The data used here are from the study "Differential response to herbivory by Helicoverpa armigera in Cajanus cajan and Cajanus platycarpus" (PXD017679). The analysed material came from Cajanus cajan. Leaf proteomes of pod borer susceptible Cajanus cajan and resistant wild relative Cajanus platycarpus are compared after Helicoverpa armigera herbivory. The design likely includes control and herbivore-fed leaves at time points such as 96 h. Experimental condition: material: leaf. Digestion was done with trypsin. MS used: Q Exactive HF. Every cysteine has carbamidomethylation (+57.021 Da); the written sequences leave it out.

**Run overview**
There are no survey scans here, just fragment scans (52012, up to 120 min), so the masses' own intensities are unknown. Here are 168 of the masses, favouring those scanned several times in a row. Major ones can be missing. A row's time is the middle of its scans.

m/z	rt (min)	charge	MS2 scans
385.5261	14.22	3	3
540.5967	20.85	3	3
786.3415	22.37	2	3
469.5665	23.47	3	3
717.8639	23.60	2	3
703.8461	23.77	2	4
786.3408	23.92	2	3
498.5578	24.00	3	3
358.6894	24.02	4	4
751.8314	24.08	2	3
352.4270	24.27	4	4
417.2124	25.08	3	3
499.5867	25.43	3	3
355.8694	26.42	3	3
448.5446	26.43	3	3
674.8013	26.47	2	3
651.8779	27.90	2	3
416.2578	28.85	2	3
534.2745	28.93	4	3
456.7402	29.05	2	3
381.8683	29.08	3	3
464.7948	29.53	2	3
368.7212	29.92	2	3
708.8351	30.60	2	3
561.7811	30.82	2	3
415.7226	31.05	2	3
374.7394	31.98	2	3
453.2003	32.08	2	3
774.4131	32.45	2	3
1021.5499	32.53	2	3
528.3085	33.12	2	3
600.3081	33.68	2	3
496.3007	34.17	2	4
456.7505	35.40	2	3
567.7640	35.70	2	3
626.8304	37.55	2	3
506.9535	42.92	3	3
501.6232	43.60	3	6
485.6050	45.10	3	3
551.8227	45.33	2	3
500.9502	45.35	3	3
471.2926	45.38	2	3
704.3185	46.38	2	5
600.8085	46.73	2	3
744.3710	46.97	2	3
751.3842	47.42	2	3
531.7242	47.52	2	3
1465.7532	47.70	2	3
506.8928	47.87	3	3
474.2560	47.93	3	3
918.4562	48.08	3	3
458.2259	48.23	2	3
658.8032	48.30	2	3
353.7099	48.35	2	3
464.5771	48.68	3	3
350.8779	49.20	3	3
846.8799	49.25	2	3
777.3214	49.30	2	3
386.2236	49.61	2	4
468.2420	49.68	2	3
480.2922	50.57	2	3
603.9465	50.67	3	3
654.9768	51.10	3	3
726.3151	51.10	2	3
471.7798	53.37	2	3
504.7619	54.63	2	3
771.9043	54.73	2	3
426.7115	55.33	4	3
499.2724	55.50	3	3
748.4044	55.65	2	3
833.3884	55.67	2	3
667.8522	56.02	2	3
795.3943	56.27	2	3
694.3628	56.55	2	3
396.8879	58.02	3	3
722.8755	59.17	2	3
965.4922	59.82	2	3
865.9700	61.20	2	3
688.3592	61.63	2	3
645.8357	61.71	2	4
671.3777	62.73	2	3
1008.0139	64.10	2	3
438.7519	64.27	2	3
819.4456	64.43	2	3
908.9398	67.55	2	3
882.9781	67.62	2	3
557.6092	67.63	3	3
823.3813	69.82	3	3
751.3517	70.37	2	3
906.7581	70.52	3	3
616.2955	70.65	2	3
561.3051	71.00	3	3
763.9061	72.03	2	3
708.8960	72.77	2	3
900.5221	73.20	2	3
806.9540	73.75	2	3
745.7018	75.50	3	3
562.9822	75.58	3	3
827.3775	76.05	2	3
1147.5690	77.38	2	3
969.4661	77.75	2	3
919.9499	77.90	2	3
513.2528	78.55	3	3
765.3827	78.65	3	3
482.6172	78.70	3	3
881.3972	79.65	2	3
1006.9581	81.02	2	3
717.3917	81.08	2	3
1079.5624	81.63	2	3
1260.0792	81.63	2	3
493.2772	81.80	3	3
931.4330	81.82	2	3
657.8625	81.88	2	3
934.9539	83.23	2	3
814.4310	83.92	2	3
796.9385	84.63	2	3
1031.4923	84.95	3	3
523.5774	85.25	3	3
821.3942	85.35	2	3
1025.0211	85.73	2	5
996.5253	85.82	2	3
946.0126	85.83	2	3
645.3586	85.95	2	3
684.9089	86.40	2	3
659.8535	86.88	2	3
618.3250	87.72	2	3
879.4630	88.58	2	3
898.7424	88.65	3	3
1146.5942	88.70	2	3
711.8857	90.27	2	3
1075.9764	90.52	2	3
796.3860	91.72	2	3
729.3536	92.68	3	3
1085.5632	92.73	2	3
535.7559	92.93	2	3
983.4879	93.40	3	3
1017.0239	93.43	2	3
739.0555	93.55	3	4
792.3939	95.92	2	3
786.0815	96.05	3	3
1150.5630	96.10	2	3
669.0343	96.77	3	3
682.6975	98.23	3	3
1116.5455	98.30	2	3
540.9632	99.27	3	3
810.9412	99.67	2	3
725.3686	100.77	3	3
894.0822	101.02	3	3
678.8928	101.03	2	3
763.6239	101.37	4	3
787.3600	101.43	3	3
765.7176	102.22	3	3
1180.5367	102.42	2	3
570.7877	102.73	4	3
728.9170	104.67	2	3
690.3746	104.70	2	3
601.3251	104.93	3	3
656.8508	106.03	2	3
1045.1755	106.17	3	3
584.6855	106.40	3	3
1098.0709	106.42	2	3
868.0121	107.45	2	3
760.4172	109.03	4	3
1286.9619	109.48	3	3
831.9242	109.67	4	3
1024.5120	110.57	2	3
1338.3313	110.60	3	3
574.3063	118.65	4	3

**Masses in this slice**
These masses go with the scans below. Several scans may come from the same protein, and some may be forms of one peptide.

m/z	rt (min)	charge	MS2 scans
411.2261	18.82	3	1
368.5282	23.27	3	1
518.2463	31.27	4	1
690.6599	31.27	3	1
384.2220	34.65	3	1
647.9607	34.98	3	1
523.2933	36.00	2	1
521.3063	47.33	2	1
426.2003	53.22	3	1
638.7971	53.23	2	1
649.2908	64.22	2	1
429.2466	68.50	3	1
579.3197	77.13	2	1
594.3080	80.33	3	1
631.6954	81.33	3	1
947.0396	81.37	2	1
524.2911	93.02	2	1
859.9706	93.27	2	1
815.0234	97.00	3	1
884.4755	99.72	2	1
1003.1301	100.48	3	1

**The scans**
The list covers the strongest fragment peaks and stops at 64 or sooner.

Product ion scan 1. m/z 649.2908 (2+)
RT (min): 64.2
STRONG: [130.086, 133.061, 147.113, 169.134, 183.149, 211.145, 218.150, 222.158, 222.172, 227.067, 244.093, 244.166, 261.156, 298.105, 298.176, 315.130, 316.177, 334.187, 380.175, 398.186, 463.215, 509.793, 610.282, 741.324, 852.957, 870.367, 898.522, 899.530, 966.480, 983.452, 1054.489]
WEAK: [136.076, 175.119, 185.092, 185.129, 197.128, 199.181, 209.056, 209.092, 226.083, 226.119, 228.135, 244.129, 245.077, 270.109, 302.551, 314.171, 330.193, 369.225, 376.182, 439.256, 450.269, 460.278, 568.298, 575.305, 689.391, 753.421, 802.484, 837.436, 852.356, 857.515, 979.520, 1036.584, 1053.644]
Peptide candidates: {"DQALEMFSDNK": 0.99}
Protein: threonine--tRNA ligase (KK1_012472, A0A151TGM6)
Interpreted peaks: y1-NH3 (130.09) | y1 (147.11) | int AL (185.13) | b2-H2O (226.08) | b2-NH3 (227.07) | b2 (244.09) | y2-NH3 (244.13) | y2 (261.16) | b3-NH3 (298.11) | int ALE (314.17) | b3 (315.13) | y3 (376.18) | y4 (463.22) | y5 (610.28) | y6 (741.32) | y7-H2O (852.36) | y7 (870.37) | y8 (983.45) | y9 (1054.49)
Looks chimeric with: M(ox)IHPIIDELAK (2+), giving y2 (218.15) | b3 (398.19) | y4 (460.28) | y5 (575.31) | y8 (898.52)

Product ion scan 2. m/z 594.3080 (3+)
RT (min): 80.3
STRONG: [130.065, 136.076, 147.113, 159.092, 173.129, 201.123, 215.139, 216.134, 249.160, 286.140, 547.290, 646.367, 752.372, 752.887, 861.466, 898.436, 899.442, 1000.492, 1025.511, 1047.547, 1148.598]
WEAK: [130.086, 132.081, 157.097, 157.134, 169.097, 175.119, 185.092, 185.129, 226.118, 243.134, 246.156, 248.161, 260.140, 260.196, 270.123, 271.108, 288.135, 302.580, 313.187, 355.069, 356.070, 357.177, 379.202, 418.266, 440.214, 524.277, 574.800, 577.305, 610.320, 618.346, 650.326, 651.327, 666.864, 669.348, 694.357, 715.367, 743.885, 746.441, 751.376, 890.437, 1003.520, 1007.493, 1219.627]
Peptide candidates: {"YLGDLATWDKAESALK": 0.99}
Protein: threonine--tRNA ligase (KK1_012472, A0A151TGM6)
Interpreted peaks: y1-NH3 (130.09) | immonium Y (136.08) | y1 (147.11) | int LA-CO (157.13) | immonium W (159.09) | int LA (185.13) | y4-NH3 2+ (201.12) | a2 (249.16) | int TW-CO (260.14) | y2 (260.20) | int TW-H2O (270.12) | int LGD (286.14) | int TW (288.14) | int GDLA (357.18) | y4 (418.27) | y9 2+ (524.28) | y10 2+ (574.80) | y11 2+ (610.32) | y6 (618.35) | y12 2+ (666.86) | y13-H2O 2+ (715.37) | y14-H2O 2+ (743.89) | y7 (746.44) | y14 2+ (752.89) | y8 (861.47) | y9 (1047.55) | y10 (1148.60) | y11 (1219.63)

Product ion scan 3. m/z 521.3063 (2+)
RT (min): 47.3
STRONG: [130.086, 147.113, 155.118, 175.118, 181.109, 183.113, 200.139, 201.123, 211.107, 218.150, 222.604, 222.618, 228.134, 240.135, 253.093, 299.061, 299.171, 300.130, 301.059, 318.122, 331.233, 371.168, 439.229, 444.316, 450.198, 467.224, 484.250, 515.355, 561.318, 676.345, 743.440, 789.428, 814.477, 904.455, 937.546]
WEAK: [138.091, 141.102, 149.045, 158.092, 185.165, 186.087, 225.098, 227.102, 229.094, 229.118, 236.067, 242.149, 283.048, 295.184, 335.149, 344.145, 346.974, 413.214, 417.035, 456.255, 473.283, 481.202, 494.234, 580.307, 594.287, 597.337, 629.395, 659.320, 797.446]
Peptide candidates: {"NLANNALIAK": 0.99}
Protein: threonine--tRNA ligase (KK1_012472, A0A151TGM6)
Interpreted peaks: y1-NH3 (130.09) | y1 (147.11) | a2 (200.14) | y2-NH3 (201.12) | b2-NH3 (211.11) | y2 (218.15) | b2 (228.13) | b3 (299.17) | int ANN (300.13) | y3 (331.23) | int ANNA (371.17) | b4 (413.21) | y4 (444.32) | y5 (515.36) | y6 (629.40) | y7 (743.44) | y8-NH3 (797.45) | y8 (814.48)

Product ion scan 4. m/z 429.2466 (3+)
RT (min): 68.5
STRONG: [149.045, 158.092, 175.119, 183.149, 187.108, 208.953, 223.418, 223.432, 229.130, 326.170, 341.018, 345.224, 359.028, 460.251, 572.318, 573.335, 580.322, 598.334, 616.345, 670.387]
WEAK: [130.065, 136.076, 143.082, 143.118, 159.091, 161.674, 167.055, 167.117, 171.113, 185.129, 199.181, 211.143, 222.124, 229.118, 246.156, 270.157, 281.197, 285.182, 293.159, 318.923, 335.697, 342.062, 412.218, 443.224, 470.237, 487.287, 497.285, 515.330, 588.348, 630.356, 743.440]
Peptide candidates: {"KWLSTPLDVAR": 0.99}
Protein: threonine--tRNA ligase (KK1_012472, A0A151TGM6)
Interpreted peaks: int VA-CO (143.12) | b2 2+ (158.09) | immonium W (159.09) | int VA (171.11) | y1 (175.12) | int PL-CO (183.15) | int PL (211.14) | int LD (229.12) | y2-NH3 (229.13) | y2 (246.16) | int PLD (326.17) | y6 2+ (335.70) | y3 (345.22) | y4-NH3 (443.22) | y4 (460.25) | b4-H2O (497.29) | y5 (573.34) | a5 (588.35) | b5-H2O (598.33) | b5 (616.35) | y6 (670.39)

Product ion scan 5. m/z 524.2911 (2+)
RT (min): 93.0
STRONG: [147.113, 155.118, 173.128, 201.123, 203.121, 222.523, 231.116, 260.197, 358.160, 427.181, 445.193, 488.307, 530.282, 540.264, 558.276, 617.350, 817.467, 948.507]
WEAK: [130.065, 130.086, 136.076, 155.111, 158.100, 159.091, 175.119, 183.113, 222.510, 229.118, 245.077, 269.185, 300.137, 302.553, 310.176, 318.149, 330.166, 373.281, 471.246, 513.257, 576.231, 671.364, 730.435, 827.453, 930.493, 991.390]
Peptide candidates: {"VMSIEDLLK": 0.99}
Protein: threonine--tRNA ligase (KK1_012472, A0A151TGM6)
Interpreted peaks: y1-NH3 (130.09) | y1 (147.11) | int SI-CO (173.13) | int SI-H2O (183.11) | int SI (201.12) | a2 (203.12) | int DL (229.12) | b2 (231.12) | int ED (245.08) | y2 (260.20) | b3-H2O (300.14) | b3 (318.15) | int SIE (330.17) | int IED (358.16) | y3 (373.28) | int SIED (445.19) | int IEDL (471.25) | y4 (488.31) | y5 (617.35) | y6 (730.44) | y7 (817.47) | y8-H2O (930.49) | y8 (948.51)

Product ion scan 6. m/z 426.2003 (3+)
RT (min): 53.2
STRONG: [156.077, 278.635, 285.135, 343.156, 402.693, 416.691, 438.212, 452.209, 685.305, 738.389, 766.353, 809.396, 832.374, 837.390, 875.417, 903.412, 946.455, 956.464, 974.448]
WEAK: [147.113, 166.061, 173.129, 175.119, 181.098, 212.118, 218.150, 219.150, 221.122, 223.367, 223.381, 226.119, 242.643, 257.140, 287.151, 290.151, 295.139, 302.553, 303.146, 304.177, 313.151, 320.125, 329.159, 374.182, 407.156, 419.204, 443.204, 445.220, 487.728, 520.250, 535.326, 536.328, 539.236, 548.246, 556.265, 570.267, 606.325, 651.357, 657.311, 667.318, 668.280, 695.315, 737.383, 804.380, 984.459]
Peptide candidates: {"HFRDEFAAFH": 0.99}
Protein: threonine--tRNA ligase (KK1_012472, A0A151TGM6)
Interpreted peaks: y1 (156.08) | b3-H2O 2+ (212.12) | b3 2+ (221.12) | a2 (257.14) | b4 2+ (278.64) | b2 (285.14) | int FAA (290.15) | y2 (303.15) | int FR (304.18) | b5 2+ (343.16) | y3 (374.18) | b6 2+ (416.69) | int FRD (419.20) | b7-H2O 2+ (443.20) | y4 (445.22) | b7 2+ (452.21) | b8 2+ (487.73) | b4-NH3 (539.24) | int FRDE (548.25) | b4 (556.27) | y9 2+ (570.27) | a5 (657.31) | b5-NH3 (668.28) | b5 (685.31) | a6 (804.38) | b6 (832.37) | a7 (875.42) | b7 (903.41) | a8 (946.46) | b8 (974.45)

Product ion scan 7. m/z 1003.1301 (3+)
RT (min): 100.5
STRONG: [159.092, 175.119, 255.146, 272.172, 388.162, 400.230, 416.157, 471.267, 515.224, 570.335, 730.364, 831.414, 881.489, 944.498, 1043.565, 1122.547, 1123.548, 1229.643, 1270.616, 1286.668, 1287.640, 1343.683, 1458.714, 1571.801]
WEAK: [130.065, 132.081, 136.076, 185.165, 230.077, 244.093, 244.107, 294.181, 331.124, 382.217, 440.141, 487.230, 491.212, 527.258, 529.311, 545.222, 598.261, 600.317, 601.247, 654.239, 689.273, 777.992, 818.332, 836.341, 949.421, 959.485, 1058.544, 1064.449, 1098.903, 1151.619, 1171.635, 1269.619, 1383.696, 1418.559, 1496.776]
Peptide candidates: unassigned
Some peaks fit a peptide that may have been co-isolated: VDQSDGSFLDDEQINGGWVLTCVAQPR (3+), giving y1 (175.12) | y2 (272.17) | y3 (400.23) | y4 (471.27) | b5 (545.22) | y5 (570.34) | b7 (689.27) | y6 (730.36) | y7 (831.41) | b8 (836.34) | y8 (944.50) | b9 (949.42) | y9 (1043.57) | b10 (1064.45) | y10 (1229.64) | y11 (1286.67) | y12 (1343.68)

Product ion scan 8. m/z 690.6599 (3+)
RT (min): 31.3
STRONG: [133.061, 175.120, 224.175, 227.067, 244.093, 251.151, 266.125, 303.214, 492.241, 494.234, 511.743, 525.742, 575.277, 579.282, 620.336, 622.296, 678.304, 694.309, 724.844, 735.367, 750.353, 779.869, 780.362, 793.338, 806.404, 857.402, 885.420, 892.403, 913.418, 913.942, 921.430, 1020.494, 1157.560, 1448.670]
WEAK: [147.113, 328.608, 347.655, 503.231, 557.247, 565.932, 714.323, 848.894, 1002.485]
Peptide candidates: {"DQIHQAGYHVDADTTDRK": 0.99}
Protein: threonine--tRNA ligase (KK1_012472, A0A151TGM6)
Interpreted peaks: y1 (147.11) | b2-NH3 (227.07) | b2 (244.09) | int IH (251.15) | int HQ (266.13) | y2 (303.21) | b4 (494.23) | b9 2+ (525.74) | b10 2+ (575.28) | y10 2+ (579.28) | y5 (620.34) | b5 (622.30) | y13 2+ (724.84) | y6 (735.37) | b7 (750.35) | y14-H2O 2+ (779.87) | y14-NH3 2+ (780.36) | y7 (806.40) | y15-NH3 2+ (848.89) | y15 2+ (857.40) | a8 (885.42) | b8 (913.42) | y16 2+ (913.94) | y8 (921.43) | y9-H2O (1002.49) | y9 (1020.49) | y10 (1157.56) | y13 (1448.67)

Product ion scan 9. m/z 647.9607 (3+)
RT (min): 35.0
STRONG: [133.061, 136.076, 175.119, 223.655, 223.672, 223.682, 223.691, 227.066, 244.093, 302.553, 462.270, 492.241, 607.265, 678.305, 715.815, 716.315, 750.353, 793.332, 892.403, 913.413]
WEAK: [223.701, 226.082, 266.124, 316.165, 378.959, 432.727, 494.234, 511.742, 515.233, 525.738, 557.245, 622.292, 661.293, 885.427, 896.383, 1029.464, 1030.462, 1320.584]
Relative to scan 8, this peptide measures about 128.10 Da lighter. Shared peaks include scan 8's b2, b4, b5, b7, b8 and b9 2+. Shifted by that mass: that scan's y2 to 175.12 (y1 here), y5 to 492.24 (y4 here), y6 to 607.27 (y5 here), y7 to 678.31 (y6 here), y8 to 793.33 (y7 here).
Peptide candidates: {"DQIHQAGYHVDADTTDR": 0.99}
Protein: threonine--tRNA ligase (KK1_012472, A0A151TGM6)
Interpreted peaks: immonium Y (136.08) | y1 (175.12) | b2-H2O (226.08) | b2-NH3 (227.07) | b2 (244.09) | int HQ (266.12) | y4 (492.24) | b4 (494.23) | y9 2+ (515.23) | b9 2+ (525.74) | y5 (607.27) | b5 (622.29) | y6 (678.31) | y13-H2O 2+ (715.82) | y13-NH3 2+ (716.32) | b7 (750.35) | y7 (793.33) | a8 (885.43) | y8 (892.40) | b8-NH3 (896.38) | b8 (913.41) | y9 (1029.46) | y9 iso1 (1030.46) | y12 (1320.58)

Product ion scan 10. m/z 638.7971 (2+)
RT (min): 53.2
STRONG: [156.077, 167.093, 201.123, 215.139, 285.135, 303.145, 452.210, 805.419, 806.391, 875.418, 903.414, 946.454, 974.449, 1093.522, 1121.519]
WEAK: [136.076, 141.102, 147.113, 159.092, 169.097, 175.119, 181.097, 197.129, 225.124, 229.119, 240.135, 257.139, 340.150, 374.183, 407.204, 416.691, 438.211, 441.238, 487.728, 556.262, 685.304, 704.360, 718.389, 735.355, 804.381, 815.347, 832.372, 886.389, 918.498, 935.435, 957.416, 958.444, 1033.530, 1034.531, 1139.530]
The same neutral mass as scan 6, at another charge and at about the same time. Shared peaks include that scan's b6 2+, b7, b7 2+, b8, b8 2+, y1, y2 and y3.
Peptide candidates: {"HFRDEFAAFH": 0.99}
Protein: threonine--tRNA ligase (KK1_012472, A0A151TGM6)
Interpreted peaks: y1 (156.08) | a2 (257.14) | b2 (285.14) | y2 (303.15) | y3 (374.18) | b6 2+ (416.69) | b3 (441.24) | b7 2+ (452.21) | b8 2+ (487.73) | b4 (556.26) | b5 (685.30) | a6 (804.38) | b6-NH3 (815.35) | b6 (832.37) | a7 (875.42) | b7-NH3 (886.39) | b7 (903.41) | a8 (946.45) | b8-NH3 (957.42) | b8 (974.45) | a9 (1093.52) | b9 (1121.52) | y9 (1139.53)

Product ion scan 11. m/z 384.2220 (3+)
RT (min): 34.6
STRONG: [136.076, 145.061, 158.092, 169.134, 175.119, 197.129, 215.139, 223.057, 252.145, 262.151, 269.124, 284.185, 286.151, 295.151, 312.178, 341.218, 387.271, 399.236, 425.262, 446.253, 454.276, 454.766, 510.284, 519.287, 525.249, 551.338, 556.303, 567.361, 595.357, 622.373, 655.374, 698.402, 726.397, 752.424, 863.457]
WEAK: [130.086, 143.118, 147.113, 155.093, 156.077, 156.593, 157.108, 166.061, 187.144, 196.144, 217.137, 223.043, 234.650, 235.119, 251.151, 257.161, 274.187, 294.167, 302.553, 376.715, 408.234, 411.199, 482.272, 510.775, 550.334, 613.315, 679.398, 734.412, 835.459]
Peptide candidates: {"IERPVMIHR": 0.99}
Protein: threonine--tRNA ligase (KK1_012472, A0A151TGM6)
Interpreted peaks: y2 2+ (156.59) | y1-H2O (157.11) | y1-NH3 (158.09) | int PV-CO (169.13) | y1 (175.12) | int PV (197.13) | a2 (215.14) | int IH (251.15) | int ER (286.15) | y2-H2O (294.17) | y2-NH3 (295.15) | y2 (312.18) | y6 2+ (376.72) | b3 (399.24) | y3-NH3 (408.23) | y3 (425.26) | y7-NH3 2+ (446.25) | y7 2+ (454.77) | int ERPV (482.27) | y8-H2O 2+ (510.28) | y8-NH3 2+ (510.78) | y8 2+ (519.29) | y4 (556.30) | a5 (567.36) | b5 (595.36) | y5 (655.37) | a6 (698.40) | b6 (726.40) | y6 (752.42)

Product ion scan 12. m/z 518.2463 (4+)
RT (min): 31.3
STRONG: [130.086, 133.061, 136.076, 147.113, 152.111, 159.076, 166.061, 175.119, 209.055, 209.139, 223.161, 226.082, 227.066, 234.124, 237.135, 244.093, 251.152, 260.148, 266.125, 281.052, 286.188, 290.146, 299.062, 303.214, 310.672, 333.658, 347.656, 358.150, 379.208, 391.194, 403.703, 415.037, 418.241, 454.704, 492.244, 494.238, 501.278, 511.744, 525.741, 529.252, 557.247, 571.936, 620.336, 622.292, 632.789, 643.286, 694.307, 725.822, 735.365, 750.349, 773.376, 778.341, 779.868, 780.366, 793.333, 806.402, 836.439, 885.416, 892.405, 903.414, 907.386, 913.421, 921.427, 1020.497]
Same neutral mass as scan 8, at another charge and at about the same time. Shared peaks include that scan's b9 2+, y1, y2, y5, y6, y7, y8 and y9.
Peptide candidates: {"DQIHQAGYHVDADTTDRK": 0.99}
Protein: threonine--tRNA ligase (KK1_012472, A0A151TGM6)
Interpreted peaks: y1-NH3 (130.09) | immonium Y (136.08) | y1 (147.11) | y2 2+ (152.11) | int HV-CO (209.14) | b2-H2O (226.08) | b2-NH3 (227.07) | int HV (237.14) | b2 (244.09) | int IH (251.15) | y4 2+ (260.15) | int HQ (266.13) | y2-NH3 (286.19) | y2 (303.21) | y5 2+ (310.67) | int GYH (358.15) | int QIH (379.21) | y7 2+ (403.70) | y3 (418.24) | b4 (494.24) | y4-H2O (501.28) | b9 2+ (525.74) | y15 3+ (571.94) | y5 (620.34) | b5 (622.29) | b11 2+ (632.79) | b13 2+ (725.82) | y6 (735.37) | b7 (750.35) | y14-H2O 2+ (779.87) | y14-H2O 2+ iso1 (780.37) | y7 (806.40) | a8 (885.42) | y8-H2O (903.41) | b8 (913.42) | y8 (921.43) | y9 (1020.50)

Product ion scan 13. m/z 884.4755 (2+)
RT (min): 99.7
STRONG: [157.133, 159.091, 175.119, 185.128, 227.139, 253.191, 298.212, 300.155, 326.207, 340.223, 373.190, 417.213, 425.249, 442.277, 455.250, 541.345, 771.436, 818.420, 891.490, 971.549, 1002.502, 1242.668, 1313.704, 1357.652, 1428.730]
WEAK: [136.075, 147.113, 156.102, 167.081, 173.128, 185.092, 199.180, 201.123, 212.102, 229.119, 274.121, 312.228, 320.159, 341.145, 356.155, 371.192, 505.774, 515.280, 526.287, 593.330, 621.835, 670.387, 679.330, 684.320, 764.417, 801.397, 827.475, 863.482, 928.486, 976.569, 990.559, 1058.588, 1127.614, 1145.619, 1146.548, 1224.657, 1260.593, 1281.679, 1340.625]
Peptide candidates: {"LALLPNGSPSGLFYYR": 0.99}
Protein: Short-chain dehydrogenase/reductase (KK1_021311, A0A151UCN5)
Interpreted peaks: immonium Y (136.08) | a2 (157.13) | y1 (175.12) | b2 (185.13) | b3 (298.21) | int PNGS (356.16) | y12 2+ (679.33) | y6-NH3 (801.40) | y6 (818.42) | y8 (1002.50) | y10 (1146.55) | y11 (1260.59) | y12-NH3 (1340.63) | y12 (1357.65)

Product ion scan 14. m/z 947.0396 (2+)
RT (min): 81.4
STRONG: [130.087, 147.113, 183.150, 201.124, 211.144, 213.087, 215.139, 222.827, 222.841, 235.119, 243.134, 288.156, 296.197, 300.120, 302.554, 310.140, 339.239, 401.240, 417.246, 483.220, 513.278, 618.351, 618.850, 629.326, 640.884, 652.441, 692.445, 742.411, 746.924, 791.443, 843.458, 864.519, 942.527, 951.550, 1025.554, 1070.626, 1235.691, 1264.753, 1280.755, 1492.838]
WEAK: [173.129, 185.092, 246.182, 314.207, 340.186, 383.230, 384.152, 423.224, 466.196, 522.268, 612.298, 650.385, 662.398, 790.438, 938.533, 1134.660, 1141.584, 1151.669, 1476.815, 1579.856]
Peptide candidates: unknown

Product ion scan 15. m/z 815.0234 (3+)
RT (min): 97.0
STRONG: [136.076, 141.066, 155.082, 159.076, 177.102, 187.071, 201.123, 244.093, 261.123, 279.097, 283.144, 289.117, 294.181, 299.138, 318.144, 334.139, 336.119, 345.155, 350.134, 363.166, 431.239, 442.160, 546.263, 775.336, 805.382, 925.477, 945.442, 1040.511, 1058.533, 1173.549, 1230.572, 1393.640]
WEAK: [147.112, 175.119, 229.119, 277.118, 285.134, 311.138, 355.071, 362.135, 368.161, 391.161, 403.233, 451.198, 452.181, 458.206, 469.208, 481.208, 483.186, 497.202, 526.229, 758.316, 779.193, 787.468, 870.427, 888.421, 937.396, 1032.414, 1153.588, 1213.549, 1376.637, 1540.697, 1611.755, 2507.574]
Peptide candidates: {"GEGFYYDAFYGDLGLNDDHFK": 0.99}
Protein: threonine--tRNA ligase (KK1_012472, A0A151TGM6)
Interpreted peaks: immonium Y (136.08) | y1 (147.11) | a2 (159.08) | b2 (187.07) | int DL-CO (201.12) | int DL (229.12) | b3 (244.09) | int YD (279.10) | int FY-CO (283.14) | int HF (285.13) | y2 (294.18) | int FY (311.14) | int EGF (334.14) | int YGD (336.12) | int YDA (350.13) | a4 (363.17) | int GFY (368.16) | b4 (391.16) | y3 (431.24) | int YYD (442.16) | int FYGD (483.19) | int EGFY (497.20) | y4 (546.26) | y6-NH3 (758.32) | y6 (775.34) | y7 (888.42) | y8 (945.44) | b9-H2O (1032.41) | y9-H2O (1040.51) | y9 (1058.53) | y10 (1173.55) | y11-NH3 (1213.55) | y11 (1230.57) | y12 (1393.64) | y13 (1540.70) | y14 (1611.76)

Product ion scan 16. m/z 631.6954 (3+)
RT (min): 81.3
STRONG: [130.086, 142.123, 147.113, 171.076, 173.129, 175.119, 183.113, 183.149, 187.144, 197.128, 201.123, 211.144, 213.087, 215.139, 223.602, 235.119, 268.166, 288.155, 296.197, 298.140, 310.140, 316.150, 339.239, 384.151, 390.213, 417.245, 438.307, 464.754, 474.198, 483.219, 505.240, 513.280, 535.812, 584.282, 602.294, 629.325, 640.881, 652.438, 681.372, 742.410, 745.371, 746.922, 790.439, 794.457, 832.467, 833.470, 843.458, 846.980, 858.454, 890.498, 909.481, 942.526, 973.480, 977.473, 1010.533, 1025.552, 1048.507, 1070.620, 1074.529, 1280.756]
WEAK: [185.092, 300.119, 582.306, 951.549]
Peptide candidates: unassigned

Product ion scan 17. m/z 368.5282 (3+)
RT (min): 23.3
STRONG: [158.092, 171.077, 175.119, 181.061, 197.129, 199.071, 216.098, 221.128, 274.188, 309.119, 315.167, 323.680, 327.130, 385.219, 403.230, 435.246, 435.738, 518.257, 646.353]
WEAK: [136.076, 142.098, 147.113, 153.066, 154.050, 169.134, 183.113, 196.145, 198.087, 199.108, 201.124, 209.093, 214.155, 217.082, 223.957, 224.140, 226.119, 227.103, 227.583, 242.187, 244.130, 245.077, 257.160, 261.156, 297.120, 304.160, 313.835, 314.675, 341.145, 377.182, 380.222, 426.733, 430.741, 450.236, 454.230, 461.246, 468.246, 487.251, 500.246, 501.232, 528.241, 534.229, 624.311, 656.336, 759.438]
Peptide candidates: {"ESQIKDEVR": 0.99}
Protein: threonine--tRNA ligase (KK1_012472, A0A151TGM6)
Interpreted peaks: y1-NH3 (158.09) | y1 (175.12) | int SQ-H2O (198.09) | b2-H2O (199.07) | int SQ (216.10) | b2 (217.08) | int IK (242.19) | int KD (244.13) | int DE (245.08) | y2-NH3 (257.16) | y2 (274.19) | y5-H2O 2+ (314.68) | y5-NH3 2+ (315.17) | y5 2+ (323.68) | b3-H2O (327.13) | y6 2+ (380.22) | y3-H2O (385.22) | y3 (403.23) | y7-H2O 2+ (435.25) | y7-NH3 2+ (435.74) | y4-H2O (500.25) | y4-NH3 (501.23) | y4 (518.26) | y5 (646.35) | y6 (759.44)

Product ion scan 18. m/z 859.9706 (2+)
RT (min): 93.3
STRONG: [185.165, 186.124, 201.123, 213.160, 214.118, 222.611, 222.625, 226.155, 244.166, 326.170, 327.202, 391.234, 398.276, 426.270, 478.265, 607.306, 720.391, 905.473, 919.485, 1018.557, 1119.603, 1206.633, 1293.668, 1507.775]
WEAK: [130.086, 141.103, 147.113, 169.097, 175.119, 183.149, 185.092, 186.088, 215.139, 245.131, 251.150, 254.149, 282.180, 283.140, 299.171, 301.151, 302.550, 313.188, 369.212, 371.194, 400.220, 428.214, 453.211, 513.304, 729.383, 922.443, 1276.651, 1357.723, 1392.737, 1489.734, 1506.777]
Peptide candidates: {"IVNVSSTLGQLESFPK": 0.99}
Protein: Short-chain dehydrogenase/reductase (KK1_021311, A0A151UCN5)
Interpreted peaks: y1-NH3 (130.09) | y1 (147.11) | a2 (185.17) | int GQ (186.09) | int VN-CO (186.12) | b2 (213.16) | int VN (214.12) | int TL (215.14) | y2-H2O (226.16) | y2 (244.17) | int NVS-H2O (283.14) | int LGQ (299.17) | int NVS (301.15) | int VNV (313.19) | b3 (327.20) | int QLE (371.19) | y3 (391.23) | a4 (398.28) | int VNVS (400.22) | b4 (426.27) | int GQLE (428.21) | y4 (478.27) | b5 (513.30) | y5 (607.31) | y6 (720.39) | y8 (905.47) | y9 (1018.56) | y10 (1119.60) | y11 (1206.63) | y12-NH3 (1276.65) | y12 (1293.67) | y13 (1392.74) | y14 (1506.78)

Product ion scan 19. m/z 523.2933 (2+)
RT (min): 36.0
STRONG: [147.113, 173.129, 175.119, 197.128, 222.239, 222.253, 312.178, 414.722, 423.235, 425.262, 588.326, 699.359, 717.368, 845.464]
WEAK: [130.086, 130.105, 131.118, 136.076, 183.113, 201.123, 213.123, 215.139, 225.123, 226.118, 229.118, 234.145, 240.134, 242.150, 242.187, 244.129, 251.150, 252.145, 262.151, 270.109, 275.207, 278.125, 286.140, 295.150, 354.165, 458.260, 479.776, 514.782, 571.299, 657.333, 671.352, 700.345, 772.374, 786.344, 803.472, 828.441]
Peptide candidates: {"SLKEYLHR": 0.99}
Protein: threonine--tRNA ligase (KK1_012472, A0A151TGM6)
Interpreted peaks: immonium Y (136.08) | a2 (173.13) | y1 (175.12) | b2-H2O (183.11) | b2 (201.12) | int LK (242.19) | int LH (251.15) | y2-NH3 (295.15) | y2 (312.18) | y6-NH3 2+ (414.72) | y6 2+ (423.24) | y3 (425.26) | b4 (458.26) | y7 2+ (479.78) | precursor-NH3 2+ (514.78) | y4-NH3 (571.30) | y4 (588.33) | y5-H2O (699.36) | y5-NH3 (700.35) | y5 (717.37) | y6-NH3 (828.44) | y6 (845.46)

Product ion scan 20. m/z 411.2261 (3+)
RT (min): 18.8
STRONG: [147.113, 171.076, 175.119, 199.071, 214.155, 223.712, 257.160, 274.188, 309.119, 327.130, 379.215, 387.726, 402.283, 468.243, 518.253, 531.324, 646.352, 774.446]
Compared with scan 17, the neutral mass is about 128.09 Da heavier. Shifted by that mass, divided by the ion's charge: that scan's y2 to 402.28 (y3 here), y3 to 531.32 (y4 here), y4 to 646.35 (y5 here), y5 to 774.45 (y6 here), y5 2+ to 387.73 (y6 2+ here).
Peptide candidates: {"ESQIKDEVRK": 0.99}
Protein: threonine--tRNA ligase (KK1_012472, A0A151TGM6)
Interpreted peaks: y1 (147.11) | b2-H2O (199.07) | y4-H2O 2+ (257.16) | b3-H2O (327.13) | y6-NH3 2+ (379.22) | y6 2+ (387.73) | y3 (402.28) | y4 (531.32) | y5 (646.35) | y6 (774.45)

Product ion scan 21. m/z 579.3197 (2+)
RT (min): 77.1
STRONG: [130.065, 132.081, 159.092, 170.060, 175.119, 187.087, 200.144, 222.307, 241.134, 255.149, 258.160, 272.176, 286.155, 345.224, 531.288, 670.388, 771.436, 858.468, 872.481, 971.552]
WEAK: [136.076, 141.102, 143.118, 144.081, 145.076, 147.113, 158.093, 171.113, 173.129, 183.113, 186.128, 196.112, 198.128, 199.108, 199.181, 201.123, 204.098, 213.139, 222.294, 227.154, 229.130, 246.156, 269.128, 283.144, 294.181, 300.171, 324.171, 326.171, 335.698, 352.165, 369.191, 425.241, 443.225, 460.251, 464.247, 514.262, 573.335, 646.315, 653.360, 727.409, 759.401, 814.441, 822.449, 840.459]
Against scan 4, the neutral mass is about 128.09 Da lighter. Shared peaks include scan 4's y1, y2, y3, y4, y5, y6 and y6 2+.
Peptide candidates: {"WLSTPLDVAR": 0.99}
Protein: threonine--tRNA ligase (KK1_012472, A0A151TGM6)
Interpreted peaks: int VA-CO (143.12) | y1-NH3 (158.09) | immonium W (159.09) | int VA (171.11) | int LS-CO (173.13) | y1 (175.12) | int LS-H2O (183.11) | int TP (199.11) | int LS (201.12) | y2-NH3 (229.13) | y2 (246.16) | a2 (272.18) | b2 (300.17) | int PLD (326.17) | y6 2+ (335.70) | y3 (345.22) | b3-H2O (369.19) | int PLDV (425.24) | y4-NH3 (443.23) | y4 (460.25) | y5 (573.34) | y6-NH3 (653.36) | y6 (670.39) | y7 (771.44) | y8-H2O (840.46) | y8 (858.47) | y9 (971.55)

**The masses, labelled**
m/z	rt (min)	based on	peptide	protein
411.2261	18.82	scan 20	ESQIKDEVRK	threonine--tRNA ligase (A0A151TGM6)
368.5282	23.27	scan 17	ESQIKDEVR	threonine--tRNA ligase (A0A151TGM6)
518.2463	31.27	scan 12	DQIHQAGYHVDADTTDRK	threonine--tRNA ligase (A0A151TGM6)
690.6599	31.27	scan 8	DQIHQAGYHVDADTTDRK	threonine--tRNA ligase (A0A151TGM6)
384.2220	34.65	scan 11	IERPVMIHR	threonine--tRNA ligase (A0A151TGM6)
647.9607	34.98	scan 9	DQIHQAGYHVDADTTDR	threonine--tRNA ligase (A0A151TGM6)
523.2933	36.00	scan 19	SLKEYLHR	threonine--tRNA ligase (A0A151TGM6)
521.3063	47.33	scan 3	NLANNALIAK	threonine--tRNA ligase (A0A151TGM6)
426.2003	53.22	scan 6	HFRDEFAAFH	threonine--tRNA ligase (A0A151TGM6)
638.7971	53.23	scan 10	HFRDEFAAFH	threonine--tRNA ligase (A0A151TGM6)
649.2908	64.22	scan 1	DQALEMFSDNK	threonine--tRNA ligase (A0A151TGM6)
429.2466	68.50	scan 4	KWLSTPLDVAR	threonine--tRNA ligase (A0A151TGM6)
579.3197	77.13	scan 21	WLSTPLDVAR	threonine--tRNA ligase (A0A151TGM6)
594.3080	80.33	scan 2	YLGDLATWDKAESALK	threonine--tRNA ligase (A0A151TGM6)
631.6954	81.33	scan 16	unknown	-
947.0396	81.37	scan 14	unknown	-
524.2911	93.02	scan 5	VMSIEDLLK	threonine--tRNA ligase (A0A151TGM6)
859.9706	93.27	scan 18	IVNVSSTLGQLESFPK	Short-chain dehydrogenase/reductase (A0A151UCN5)
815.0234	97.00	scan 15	GEGFYYDAFYGDLGLNDDHFK	threonine--tRNA ligase (A0A151TGM6)
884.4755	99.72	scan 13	LALLPNGSPSGLFYYR	Short-chain dehydrogenase/reductase (A0A151UCN5)
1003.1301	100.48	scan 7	unknown	-

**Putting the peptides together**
- Scans 1, 2, 3, 4, 5, 6, 8, 9, 10, 11, 12, 15, 17, 19, 20 and 21: 14 peptides of threonine--tRNA ligase (KK1_012472, A0A151TGM6). These scans cover residues 88-98, 103-112, 173-193, 217-227, 309-316, 471-480, 507-522, 585-593, 641-658 and 699-717 of its 717 residues.
- Scans 13 and 18: 2 peptides of Short-chain dehydrogenase/reductase (KK1_021311, A0A151UCN5). These scans cover residues 151-166 and 267-282 of its 288 residues.